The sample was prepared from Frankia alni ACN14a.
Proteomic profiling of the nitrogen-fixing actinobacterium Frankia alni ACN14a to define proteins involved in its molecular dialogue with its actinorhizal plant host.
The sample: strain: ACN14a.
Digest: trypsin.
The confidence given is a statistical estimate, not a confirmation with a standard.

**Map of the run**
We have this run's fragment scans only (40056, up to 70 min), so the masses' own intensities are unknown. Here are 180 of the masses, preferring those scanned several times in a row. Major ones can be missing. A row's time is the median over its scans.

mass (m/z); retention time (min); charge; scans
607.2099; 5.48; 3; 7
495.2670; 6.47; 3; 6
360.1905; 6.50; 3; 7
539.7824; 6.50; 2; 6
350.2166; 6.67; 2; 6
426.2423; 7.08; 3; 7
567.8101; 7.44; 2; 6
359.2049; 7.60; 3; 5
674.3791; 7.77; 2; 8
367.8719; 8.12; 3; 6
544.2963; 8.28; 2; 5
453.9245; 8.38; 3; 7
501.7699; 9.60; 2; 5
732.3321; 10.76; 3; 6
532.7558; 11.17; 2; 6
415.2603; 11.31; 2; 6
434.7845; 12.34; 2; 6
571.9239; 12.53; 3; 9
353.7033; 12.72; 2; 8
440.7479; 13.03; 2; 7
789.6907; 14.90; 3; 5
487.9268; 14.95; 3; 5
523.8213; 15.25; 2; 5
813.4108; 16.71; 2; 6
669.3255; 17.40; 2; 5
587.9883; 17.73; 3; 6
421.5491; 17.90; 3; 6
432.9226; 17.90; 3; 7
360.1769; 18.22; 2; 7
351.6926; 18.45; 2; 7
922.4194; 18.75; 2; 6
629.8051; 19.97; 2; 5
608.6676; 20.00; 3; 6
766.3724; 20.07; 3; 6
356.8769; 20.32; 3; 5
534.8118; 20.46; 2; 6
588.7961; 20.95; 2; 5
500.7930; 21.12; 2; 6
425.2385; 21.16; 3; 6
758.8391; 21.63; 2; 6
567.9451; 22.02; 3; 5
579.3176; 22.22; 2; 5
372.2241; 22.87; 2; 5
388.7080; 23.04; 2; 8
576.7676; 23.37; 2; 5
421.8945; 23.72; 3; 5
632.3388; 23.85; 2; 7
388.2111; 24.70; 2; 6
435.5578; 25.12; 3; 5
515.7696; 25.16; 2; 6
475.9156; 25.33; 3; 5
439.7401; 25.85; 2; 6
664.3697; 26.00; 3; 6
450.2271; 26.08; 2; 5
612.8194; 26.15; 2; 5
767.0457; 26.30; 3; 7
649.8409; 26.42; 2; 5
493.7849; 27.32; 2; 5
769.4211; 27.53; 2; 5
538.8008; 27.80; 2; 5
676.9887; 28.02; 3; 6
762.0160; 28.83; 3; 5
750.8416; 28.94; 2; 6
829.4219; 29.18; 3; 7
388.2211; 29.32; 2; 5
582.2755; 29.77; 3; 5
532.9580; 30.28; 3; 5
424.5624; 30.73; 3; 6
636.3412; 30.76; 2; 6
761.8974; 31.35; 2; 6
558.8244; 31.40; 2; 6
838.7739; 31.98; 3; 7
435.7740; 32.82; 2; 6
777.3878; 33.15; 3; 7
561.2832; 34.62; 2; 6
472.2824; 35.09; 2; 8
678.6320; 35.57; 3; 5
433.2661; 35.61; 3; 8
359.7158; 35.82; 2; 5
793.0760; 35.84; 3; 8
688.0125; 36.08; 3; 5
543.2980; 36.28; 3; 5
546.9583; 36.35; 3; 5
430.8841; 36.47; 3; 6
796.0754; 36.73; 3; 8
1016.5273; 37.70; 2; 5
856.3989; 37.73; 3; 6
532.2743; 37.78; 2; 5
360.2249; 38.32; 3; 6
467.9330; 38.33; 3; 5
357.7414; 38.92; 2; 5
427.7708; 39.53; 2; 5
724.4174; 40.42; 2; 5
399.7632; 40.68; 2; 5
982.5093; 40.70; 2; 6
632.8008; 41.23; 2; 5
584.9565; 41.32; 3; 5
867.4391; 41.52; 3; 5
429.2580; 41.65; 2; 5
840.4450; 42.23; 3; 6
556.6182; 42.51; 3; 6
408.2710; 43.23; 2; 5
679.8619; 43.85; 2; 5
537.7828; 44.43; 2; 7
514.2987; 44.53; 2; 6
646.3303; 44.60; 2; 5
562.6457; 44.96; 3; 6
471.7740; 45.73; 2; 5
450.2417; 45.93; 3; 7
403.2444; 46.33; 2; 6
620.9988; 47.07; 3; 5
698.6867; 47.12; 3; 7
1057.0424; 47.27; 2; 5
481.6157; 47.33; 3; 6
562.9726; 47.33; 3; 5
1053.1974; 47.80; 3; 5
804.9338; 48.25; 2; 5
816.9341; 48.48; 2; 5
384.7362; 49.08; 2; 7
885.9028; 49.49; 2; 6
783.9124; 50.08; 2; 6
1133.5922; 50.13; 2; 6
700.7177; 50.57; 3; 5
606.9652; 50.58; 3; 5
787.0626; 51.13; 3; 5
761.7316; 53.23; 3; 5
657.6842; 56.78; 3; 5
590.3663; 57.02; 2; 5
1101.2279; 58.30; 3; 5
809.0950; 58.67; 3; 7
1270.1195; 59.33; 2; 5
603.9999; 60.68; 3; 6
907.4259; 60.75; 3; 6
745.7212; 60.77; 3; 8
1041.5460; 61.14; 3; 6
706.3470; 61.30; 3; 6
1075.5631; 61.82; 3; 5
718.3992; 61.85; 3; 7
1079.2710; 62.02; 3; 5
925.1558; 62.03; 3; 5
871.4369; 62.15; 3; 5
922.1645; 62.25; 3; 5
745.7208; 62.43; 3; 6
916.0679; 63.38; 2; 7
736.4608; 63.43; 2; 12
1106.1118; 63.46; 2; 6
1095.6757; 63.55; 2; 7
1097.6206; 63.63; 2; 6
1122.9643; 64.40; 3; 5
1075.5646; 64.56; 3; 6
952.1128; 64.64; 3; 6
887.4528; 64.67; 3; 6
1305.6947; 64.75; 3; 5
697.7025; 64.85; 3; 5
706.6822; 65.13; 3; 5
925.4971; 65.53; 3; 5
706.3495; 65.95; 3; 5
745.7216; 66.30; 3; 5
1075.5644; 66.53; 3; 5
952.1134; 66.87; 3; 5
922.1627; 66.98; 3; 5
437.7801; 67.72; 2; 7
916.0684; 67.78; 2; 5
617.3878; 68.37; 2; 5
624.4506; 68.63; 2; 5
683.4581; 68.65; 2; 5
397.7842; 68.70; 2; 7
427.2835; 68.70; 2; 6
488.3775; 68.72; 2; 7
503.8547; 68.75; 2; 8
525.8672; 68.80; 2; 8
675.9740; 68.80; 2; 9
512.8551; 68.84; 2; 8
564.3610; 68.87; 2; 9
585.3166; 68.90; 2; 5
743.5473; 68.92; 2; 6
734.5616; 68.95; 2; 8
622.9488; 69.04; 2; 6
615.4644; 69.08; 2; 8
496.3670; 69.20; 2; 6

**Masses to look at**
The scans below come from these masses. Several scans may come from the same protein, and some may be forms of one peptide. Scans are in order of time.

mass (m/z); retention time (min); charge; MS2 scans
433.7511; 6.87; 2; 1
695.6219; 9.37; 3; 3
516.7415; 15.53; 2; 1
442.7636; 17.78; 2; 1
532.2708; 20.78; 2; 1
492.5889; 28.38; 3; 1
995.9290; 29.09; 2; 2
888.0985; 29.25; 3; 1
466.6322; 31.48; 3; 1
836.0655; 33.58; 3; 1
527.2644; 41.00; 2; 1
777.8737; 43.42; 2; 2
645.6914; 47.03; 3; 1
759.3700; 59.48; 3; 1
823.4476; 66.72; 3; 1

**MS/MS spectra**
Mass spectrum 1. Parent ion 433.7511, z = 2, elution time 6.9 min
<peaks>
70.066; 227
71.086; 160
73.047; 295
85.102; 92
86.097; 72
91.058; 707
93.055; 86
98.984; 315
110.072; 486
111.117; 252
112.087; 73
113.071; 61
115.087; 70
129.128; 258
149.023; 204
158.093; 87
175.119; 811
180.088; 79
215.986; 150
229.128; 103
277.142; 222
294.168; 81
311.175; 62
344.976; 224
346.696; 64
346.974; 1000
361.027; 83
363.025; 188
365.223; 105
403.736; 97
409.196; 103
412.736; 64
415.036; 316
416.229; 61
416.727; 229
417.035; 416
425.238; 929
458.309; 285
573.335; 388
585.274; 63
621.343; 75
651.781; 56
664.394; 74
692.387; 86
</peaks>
Peptide call: HRDIVAR, 99%
Annotation: prec-NH3²⁺ 425.238, y1 175.119, immonium H 110.072, y5 573.335, y4 458.309, b2-NH3 277.142, y6²⁺ 365.223, b3 409.196, y2-NH3 229.128, y1-NH3 158.093, b6 692.387, b2 294.168, b5 621.343, a6 664.394, immonium R-NH3 112.087, immonium L/I 86.097, b6²⁺ 346.696, b5²⁺ 311.175

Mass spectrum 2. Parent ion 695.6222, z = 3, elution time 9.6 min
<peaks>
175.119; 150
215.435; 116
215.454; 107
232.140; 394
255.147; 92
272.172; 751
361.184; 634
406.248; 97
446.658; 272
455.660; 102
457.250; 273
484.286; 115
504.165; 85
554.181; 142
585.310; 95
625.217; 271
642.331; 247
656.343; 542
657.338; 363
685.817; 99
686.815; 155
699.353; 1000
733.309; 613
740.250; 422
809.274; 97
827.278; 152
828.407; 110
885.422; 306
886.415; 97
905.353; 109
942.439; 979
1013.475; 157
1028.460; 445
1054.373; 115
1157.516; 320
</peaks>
Peptide call: HADDDADSTGSAGGEGGQGQPR, 99%
Annotation: y7 699.353, y10 942.439, y2 272.172, b7 740.250, y13 1157.516, y9 885.422, y4 457.250, b6 625.217, y6 642.331, y11 1013.475, b8 827.278, y1 175.119, b5 554.181, b11-H2O 1054.373, b9-H2O²⁺ 455.660, b8-H2O 809.274, y5 585.310, y2-NH3 255.147
Further peaks fit a co-eluting peptide: IVRDGDAGEDEGR/2 at m/z 694.82, with y2 232.140, y3 361.184, b4 484.286, y7 733.309, y9 905.353, b10 1028.460

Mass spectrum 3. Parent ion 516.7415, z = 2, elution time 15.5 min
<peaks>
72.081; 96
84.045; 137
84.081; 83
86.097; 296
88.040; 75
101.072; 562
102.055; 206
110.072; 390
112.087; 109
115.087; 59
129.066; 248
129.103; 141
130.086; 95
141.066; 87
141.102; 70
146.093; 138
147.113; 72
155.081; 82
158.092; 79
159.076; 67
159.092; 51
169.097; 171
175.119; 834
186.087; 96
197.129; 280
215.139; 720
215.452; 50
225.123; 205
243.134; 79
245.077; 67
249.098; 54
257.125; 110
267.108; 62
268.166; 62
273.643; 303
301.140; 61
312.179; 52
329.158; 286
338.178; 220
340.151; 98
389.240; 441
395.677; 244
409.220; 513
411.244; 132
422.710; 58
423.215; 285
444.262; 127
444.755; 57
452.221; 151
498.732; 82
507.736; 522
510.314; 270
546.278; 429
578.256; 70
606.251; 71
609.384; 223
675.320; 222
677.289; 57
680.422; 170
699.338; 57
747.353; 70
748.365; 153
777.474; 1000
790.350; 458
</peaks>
Peptide call: ELDEHAYR, 99%
Annotation: y1 175.119, a2 215.139, prec-H2O²⁺ 507.736, y3 409.220, y6 790.350, y4 546.278, immonium H 110.072, y4²⁺ 273.643, immonium L/I 86.097, y5-H2O²⁺ 329.158, y6²⁺ 395.677, y5 675.320, y2 338.178, a1 102.055, b2-H2O 225.123, y7²⁺ 452.221, immonium E-H2O 84.045, immonium R-NH3 112.087, b3-H2O 340.151, y1-NH3 158.092, b2 243.134, immonium D 88.040, b5-H2O 606.251, internal-DE 245.077, internal-EH 267.108, b6-H2O 677.289, internal-EH-H2O 249.098

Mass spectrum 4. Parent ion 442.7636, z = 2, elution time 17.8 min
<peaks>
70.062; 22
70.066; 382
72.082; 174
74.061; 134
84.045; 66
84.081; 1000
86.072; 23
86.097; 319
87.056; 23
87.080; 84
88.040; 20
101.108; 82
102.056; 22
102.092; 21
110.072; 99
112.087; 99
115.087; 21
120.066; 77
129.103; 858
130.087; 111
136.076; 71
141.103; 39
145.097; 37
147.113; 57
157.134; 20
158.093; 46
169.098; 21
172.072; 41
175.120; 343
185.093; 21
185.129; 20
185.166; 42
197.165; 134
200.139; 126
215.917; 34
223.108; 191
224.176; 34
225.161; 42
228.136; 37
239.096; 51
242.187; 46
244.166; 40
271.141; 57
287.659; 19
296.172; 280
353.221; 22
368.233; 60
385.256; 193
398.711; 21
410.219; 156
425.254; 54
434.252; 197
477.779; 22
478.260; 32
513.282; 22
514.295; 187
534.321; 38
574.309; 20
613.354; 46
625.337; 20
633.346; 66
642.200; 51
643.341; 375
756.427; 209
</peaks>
Peptide call: KLEEPLR, 99%
Annotation: immonium K-NH3 84.081, immonium P 70.066, y5 643.341, y1 175.120, immonium L/I 86.097, y6 756.427, prec-NH3²⁺ 434.252, y3 385.256, y4 514.295, immonium R-NH3 112.087, a1 101.108, immonium E-H2O 84.045, y3-NH3 368.233, y1-NH3 158.093, b2 242.187, b2-NH3 225.161, b2-H2O 224.176, b3-H2O 353.221, immonium E 102.056, y5-H2O 625.337

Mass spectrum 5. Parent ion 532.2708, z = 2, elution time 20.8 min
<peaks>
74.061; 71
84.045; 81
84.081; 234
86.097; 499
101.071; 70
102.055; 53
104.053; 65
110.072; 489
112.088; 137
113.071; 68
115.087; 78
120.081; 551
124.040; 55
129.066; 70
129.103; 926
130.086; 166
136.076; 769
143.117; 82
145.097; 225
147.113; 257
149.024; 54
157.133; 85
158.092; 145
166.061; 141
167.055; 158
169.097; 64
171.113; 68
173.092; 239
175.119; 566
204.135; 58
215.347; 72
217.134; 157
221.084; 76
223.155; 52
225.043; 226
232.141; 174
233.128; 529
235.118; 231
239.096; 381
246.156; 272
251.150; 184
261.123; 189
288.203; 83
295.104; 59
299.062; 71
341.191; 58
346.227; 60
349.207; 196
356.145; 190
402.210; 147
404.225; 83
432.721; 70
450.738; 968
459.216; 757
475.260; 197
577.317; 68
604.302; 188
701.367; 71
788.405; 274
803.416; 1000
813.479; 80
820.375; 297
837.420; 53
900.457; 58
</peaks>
Peptide call: YPPEEVTTK, 98%
Annotation: y7 803.416, y8²⁺ 450.738, y1-H2O 129.103, immonium Y 136.076, a2 233.128, y1 147.113, immonium K-NH3 84.081, y3 349.207, internal-PEE 356.145, b2 261.123, y1-NH3 130.086, y7²⁺ 402.210, immonium E-H2O 84.045, immonium T 74.061, y5 577.317, y8 900.457, immonium E 102.055

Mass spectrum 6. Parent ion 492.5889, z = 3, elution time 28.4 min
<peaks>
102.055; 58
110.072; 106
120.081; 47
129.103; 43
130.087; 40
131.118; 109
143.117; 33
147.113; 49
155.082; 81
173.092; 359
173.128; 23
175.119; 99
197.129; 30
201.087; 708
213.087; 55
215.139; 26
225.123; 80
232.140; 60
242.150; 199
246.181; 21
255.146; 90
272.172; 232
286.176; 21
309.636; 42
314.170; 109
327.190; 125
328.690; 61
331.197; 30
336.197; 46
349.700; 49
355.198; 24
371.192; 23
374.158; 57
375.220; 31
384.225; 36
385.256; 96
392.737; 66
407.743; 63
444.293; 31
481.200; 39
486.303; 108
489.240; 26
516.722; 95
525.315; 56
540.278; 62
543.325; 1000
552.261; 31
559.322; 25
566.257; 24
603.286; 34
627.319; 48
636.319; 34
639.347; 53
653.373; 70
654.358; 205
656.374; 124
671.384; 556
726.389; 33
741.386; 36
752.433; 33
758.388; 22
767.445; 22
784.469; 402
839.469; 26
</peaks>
Peptide call: HDVEHEIDGVVVK, 90%
Annotation: immonium H 110.072, b9²⁺ 516.722, immonium E 102.055, b6²⁺ 374.158, y1 147.113, y1-H2O 129.103, b5²⁺ 309.636, y1-NH3 130.087, b4 481.200, b10²⁺ 566.257, y3²⁺ 173.128, y2 246.181

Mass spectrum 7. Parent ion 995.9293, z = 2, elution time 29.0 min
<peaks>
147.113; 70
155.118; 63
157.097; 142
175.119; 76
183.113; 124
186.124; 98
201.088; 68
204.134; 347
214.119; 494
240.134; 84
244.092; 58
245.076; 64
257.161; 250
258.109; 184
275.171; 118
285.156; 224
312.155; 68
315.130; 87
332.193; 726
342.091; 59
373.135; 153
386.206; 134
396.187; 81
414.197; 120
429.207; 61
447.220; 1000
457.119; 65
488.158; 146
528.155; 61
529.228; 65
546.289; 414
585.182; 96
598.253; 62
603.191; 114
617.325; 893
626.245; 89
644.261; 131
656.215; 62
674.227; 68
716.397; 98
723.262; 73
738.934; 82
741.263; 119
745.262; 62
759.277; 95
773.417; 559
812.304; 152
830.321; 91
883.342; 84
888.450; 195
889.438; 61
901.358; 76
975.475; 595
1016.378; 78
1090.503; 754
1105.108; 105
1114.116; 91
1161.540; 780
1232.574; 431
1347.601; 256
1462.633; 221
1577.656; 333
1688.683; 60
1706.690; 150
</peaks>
Peptide call: GVGAEDDDAADSDGVAVDGAGK, 99%
Annotation: y5 447.220, y7 617.325, y13 1161.540, y12 1090.503, y4 332.193, y11 975.475, y9 773.417, b3 214.119, y14 1232.574, y6 546.289, y2 204.134, y17 1577.656, y15 1347.601, y3-H2O 257.161, b4 285.156, y16 1462.633, y10 888.450, internal-GAE 258.109, internal-GAED 373.135, b9-H2O 812.304, y18 1706.690, b2 157.097, a5 386.206, b5 414.197, b8-H2O 741.263, y3 275.171, y8 716.397, a3 186.124, b8 759.277, b9 830.321, b7-H2O 626.245, b10-H2O 883.342, b5-H2O 396.187, b11 1016.378, b10 901.358, y1 147.113, internal-AE 201.088, b6 529.228, internal-ED 245.076, y5-H2O 429.207, y18-H2O 1688.683, internal-DGA 244.092

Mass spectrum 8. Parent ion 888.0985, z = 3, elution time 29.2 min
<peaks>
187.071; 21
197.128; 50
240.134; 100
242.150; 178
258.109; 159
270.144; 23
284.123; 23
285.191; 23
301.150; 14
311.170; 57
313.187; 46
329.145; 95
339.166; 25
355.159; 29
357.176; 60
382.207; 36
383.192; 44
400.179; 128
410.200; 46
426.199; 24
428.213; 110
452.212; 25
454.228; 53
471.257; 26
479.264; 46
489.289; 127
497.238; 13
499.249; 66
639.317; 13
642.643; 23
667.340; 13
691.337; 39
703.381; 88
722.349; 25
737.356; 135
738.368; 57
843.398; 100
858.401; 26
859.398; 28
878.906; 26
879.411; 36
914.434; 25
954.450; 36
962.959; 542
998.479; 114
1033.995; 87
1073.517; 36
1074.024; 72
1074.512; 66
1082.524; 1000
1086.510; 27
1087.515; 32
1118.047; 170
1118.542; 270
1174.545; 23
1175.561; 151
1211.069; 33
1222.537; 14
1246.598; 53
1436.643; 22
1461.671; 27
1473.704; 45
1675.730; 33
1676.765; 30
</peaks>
Peptide call: AVAADAPAAPAAPDTSGGQGAPDVDSARR, 99%
Annotation: y23²⁺ 1082.524, y20²⁺ 962.959, y24²⁺ M+1 1118.542, b3 242.150, y24²⁺ 1118.047, internal-AAD 258.109, y25²⁺ 1175.561, y15²⁺ 737.356, y4 489.289, y21²⁺ 998.479, b5 428.213, internal-APA 240.134, y17²⁺ 843.398, internal-AADA 329.145, y6 703.381, y22²⁺ 1033.995, y23-H2O²⁺ M+1 1074.024, b6 499.249, internal-VAAD 357.176, b9 738.368, internal-APAA 311.170, y27²⁺ 1246.598, b5-H2O 410.200, internal-PAAPAA 479.264, b4 313.187, y15 1473.704, internal-APDV 383.192, y18²⁺ M+1 879.411, y20-NH3²⁺ 954.450, y23-H2O²⁺ 1073.517, y26²⁺ 1211.069, internal-ADAP 355.159, a6 471.257, y18²⁺ 878.906, internal-PAAPD 452.212, y19²⁺ 914.434, a4 285.191, internal-DAP 284.123, internal-AD 187.071, b8 667.340

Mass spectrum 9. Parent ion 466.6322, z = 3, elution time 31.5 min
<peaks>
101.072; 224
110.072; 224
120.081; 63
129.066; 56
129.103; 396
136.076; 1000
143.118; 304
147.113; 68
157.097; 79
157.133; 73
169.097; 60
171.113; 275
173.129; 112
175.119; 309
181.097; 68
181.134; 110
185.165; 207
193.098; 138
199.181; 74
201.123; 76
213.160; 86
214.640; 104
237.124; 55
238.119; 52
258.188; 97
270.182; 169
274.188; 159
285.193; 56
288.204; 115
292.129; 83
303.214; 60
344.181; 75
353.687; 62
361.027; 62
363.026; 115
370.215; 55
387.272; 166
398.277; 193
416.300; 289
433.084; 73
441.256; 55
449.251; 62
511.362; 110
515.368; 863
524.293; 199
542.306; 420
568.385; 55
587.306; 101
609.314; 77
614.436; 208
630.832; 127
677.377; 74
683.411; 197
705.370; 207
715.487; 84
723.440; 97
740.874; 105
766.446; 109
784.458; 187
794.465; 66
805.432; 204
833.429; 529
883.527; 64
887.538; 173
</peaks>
Peptide call: KGVLIGDTVVLRK, 99%
Annotation: y4 515.368, y1-H2O 129.103, y3 416.300, y5 614.436, b7 683.411, b4 398.277, b8 784.458, y8 887.538, internal-GVL 270.182, b5 511.362, b8-H2O 766.446, y4²⁺ 258.188, y6 715.487, y1 147.113, b9 883.527, b2-NH3 169.097, y2 303.214, b3 285.193, b6 568.385

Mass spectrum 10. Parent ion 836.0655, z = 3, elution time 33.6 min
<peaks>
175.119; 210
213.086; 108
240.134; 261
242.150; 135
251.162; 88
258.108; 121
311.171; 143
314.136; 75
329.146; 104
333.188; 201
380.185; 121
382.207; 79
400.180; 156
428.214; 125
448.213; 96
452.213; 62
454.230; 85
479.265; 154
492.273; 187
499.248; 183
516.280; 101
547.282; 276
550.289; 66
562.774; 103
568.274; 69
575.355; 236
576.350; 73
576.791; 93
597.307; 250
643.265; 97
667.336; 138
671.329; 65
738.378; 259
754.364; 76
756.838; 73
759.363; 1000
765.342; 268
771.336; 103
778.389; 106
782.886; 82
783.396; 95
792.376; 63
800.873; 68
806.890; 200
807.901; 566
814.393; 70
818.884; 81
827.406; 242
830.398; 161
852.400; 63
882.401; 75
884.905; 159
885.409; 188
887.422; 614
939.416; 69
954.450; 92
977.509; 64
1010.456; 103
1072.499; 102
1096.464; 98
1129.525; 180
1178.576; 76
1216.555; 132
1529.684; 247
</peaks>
Against scan 8, this peptide measures about 156.10 Da lighter. Shared peaks include scan 8's b3, b5, b6, b8 and b9. Shifted by that mass, divided by the ion's charge: that scan's y4 to 333.188 (y3 here), y6 to 547.282 (y5 here), y17²⁺ to 765.342 (y16²⁺ here), y20²⁺ to 884.905 (y19²⁺ here).
Peptide call: AVAADAPAAPAAPDTSGGQGAPDVDSAR, 99%
Annotation: y7 759.363, y9 887.422, y5 547.282, y16²⁺ 765.342, internal-APA 240.134, b9 738.378, y16 1529.684, y1 175.119, y3 333.188, y19²⁺ M+1 885.409, b6 499.248, y12 1129.525, y8 830.398, y19²⁺ 884.905, internal-PAAPAA 479.265, internal-APAA 311.171, b8 667.336, b3 242.150, y13 1216.555, b5 428.214, internal-AAD 258.108, y7²⁺ 380.185, internal-PD 213.086, internal-AADA 329.146, y11 1072.499, y4 448.213, internal-PDT 314.136, y16-NH3²⁺ 756.838, b12 977.509, internal-PAAPD 452.213

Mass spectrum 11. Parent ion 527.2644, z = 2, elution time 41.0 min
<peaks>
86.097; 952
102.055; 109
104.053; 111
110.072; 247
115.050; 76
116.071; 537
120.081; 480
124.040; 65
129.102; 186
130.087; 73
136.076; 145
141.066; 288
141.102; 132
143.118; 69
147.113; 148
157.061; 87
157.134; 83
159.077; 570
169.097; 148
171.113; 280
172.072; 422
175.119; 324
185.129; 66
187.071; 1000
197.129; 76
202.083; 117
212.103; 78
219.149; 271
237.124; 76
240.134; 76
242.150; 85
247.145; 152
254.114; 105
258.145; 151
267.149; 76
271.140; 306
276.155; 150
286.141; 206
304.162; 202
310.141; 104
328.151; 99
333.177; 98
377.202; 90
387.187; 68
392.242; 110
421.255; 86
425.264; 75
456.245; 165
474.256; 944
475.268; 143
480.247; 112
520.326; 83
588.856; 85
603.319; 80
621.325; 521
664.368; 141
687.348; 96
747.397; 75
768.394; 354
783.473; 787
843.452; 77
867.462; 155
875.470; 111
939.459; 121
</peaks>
Peptide call: GEVFFPTEK, 99%
Annotation: b2 187.071, y4 474.256, a2 159.077, y5 621.325, immonium F 120.081, y6 768.394, b3 286.141, y1-H2O 129.102, y4-H2O 456.245, y7 867.462, a3 258.145, y2 276.155, y1 147.113, immonium E 102.055, internal-PTE-H2O 310.141, internal-PTE 328.151, y3 377.202, y5-H2O 603.319, y1-NH3 130.087

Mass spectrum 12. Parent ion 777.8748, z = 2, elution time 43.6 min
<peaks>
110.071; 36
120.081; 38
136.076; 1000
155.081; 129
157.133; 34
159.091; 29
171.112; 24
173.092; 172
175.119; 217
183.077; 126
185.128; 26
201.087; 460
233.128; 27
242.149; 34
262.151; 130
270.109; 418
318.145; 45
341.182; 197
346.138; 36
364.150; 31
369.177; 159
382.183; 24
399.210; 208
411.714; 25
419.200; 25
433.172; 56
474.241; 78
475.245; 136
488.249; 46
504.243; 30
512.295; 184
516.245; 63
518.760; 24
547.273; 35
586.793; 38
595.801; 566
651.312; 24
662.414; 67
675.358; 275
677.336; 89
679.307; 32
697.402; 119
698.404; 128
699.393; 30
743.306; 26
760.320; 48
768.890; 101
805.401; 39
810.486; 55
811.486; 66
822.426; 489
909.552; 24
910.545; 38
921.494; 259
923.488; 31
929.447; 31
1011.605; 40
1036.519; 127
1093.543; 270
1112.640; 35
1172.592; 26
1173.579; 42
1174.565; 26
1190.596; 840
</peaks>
Peptide call: no reliable match

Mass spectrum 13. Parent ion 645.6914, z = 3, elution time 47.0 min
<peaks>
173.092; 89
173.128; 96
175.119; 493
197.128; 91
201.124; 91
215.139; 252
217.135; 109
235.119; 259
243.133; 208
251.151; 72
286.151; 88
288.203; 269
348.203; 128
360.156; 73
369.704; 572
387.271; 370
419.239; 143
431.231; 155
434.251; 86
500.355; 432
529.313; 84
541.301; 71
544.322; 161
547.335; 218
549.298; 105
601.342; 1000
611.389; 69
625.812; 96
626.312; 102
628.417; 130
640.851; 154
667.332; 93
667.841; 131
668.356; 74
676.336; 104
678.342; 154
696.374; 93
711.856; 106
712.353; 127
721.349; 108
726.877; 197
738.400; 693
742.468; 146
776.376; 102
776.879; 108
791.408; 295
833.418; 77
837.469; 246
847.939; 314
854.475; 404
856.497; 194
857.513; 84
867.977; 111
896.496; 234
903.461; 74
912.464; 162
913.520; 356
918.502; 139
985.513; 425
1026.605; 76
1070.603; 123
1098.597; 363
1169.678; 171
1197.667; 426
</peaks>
Peptide call: VTATRPLDMIVHGLGAQR, 99%
Annotation: y6 601.342, y7 738.400, y7²⁺ 369.704, y1 175.119, b11 1197.667, b9 985.513, b8 854.475, b10 1098.597, y8 837.469, a11 1169.678, y5 544.322, y8²⁺ 419.239, y17²⁺ 918.502, a10 1070.603, y16²⁺ 867.977, a2 173.128, b13²⁺ 696.374, b2 201.124, internal-TA 173.092, y2-NH3 286.151, b5 529.313, y10²⁺ 541.301

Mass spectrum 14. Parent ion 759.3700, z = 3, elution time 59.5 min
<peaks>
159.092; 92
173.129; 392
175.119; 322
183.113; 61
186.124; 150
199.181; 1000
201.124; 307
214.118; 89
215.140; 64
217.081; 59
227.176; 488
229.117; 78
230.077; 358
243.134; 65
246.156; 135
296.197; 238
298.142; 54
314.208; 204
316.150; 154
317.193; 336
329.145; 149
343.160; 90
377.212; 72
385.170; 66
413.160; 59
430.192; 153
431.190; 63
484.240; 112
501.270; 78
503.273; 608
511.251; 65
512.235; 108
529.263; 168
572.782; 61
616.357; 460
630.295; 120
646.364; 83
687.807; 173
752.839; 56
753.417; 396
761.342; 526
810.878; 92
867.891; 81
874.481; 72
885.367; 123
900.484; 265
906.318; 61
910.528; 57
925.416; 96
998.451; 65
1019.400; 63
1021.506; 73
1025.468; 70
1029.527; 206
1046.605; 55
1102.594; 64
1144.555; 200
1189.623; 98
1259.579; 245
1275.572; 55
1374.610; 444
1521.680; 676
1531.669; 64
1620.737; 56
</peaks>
Peptide call: LLSLDNVFDDDEFHLWAAR, 99%
Annotation: a2 199.181, y12 1521.680, y4 503.273, y12²⁺ 761.342, b2 227.176, y5 616.357, y11 1374.610, y6 753.417, internal-LS-CO 173.129, internal-DN 230.077, y3 317.193, y1 175.119, internal-LS 201.124, y7 900.484, y10 1259.579, b3-H2O 296.197, y8 1029.527, b3 314.208, y9 1144.555, y11²⁺ 687.807, internal-SLD 316.150, internal-SLDN 430.192, internal-NV-CO 186.124, internal-DNV 329.145, y2 246.156, y10²⁺ 630.295, y15²⁺ 925.416, y13²⁺ 810.878, immonium W 159.092, internal-LDN 343.160, internal-NV 214.118, y14²⁺ 867.891, internal-LD 229.117, y6²⁺ 377.212, y17²⁺ 1025.468, internal-LS-H2O 183.113, y9²⁺ 572.782, y13 1620.737, internal-SLD-H2O 298.142

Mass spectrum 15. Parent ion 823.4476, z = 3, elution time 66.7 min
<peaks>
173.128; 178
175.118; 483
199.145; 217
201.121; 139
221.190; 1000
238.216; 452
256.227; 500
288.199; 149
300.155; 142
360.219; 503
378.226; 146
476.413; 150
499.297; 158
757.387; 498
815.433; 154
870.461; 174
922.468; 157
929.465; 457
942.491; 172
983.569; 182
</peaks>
Peptide call: unassigned

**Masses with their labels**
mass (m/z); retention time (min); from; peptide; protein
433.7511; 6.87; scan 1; HRDIVAR; ligA
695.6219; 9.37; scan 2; HADDDADSTGSAGGEGGQGQPR; Integral membrane protein (Q0RDE8)
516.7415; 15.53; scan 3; ELDEHAYR; ligA
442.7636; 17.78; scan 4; KLEEPLR; Integral membrane protein (Q0RDE8)
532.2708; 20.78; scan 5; YPPEEVTTK; ligA
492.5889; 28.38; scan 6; HDVEHEIDGVVVK; ligA
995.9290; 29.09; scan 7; GVGAEDDDAADSDGVAVDGAGK; Integral membrane protein (Q0RDE8)
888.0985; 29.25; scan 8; AVAADAPAAPAAPDTSGGQGAPDVDSARR; ligA
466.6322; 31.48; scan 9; KGVLIGDTVVLRK; ligA
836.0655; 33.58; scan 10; AVAADAPAAPAAPDTSGGQGAPDVDSAR; ligA
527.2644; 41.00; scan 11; GEVFFPTEK; ligA
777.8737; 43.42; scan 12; unassigned; -
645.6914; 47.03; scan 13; VTATRPLDMIVHGLGAQR; ligA
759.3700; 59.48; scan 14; LLSLDNVFDDDEFHLWAAR; ligA
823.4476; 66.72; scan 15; unassigned; -

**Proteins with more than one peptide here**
- Scans 1, 3, 5, 6, 8, 9, 10, 11, 13 and 14: 10 peptides of DNA ligase (ligA, Q0RDH8). These scans cover residues 69-76, 134-152, 224-232, 266-283, 329-341, 366-374, 418-430, 620-626 and 729-757 of its 771 residues.
- Scans 2, 4 and 7: 3 peptides of Integral membrane protein (FRAAL5896, Q0RDE8). These scans cover residues 126-132, 189-210 and 343-364 of its 371 residues.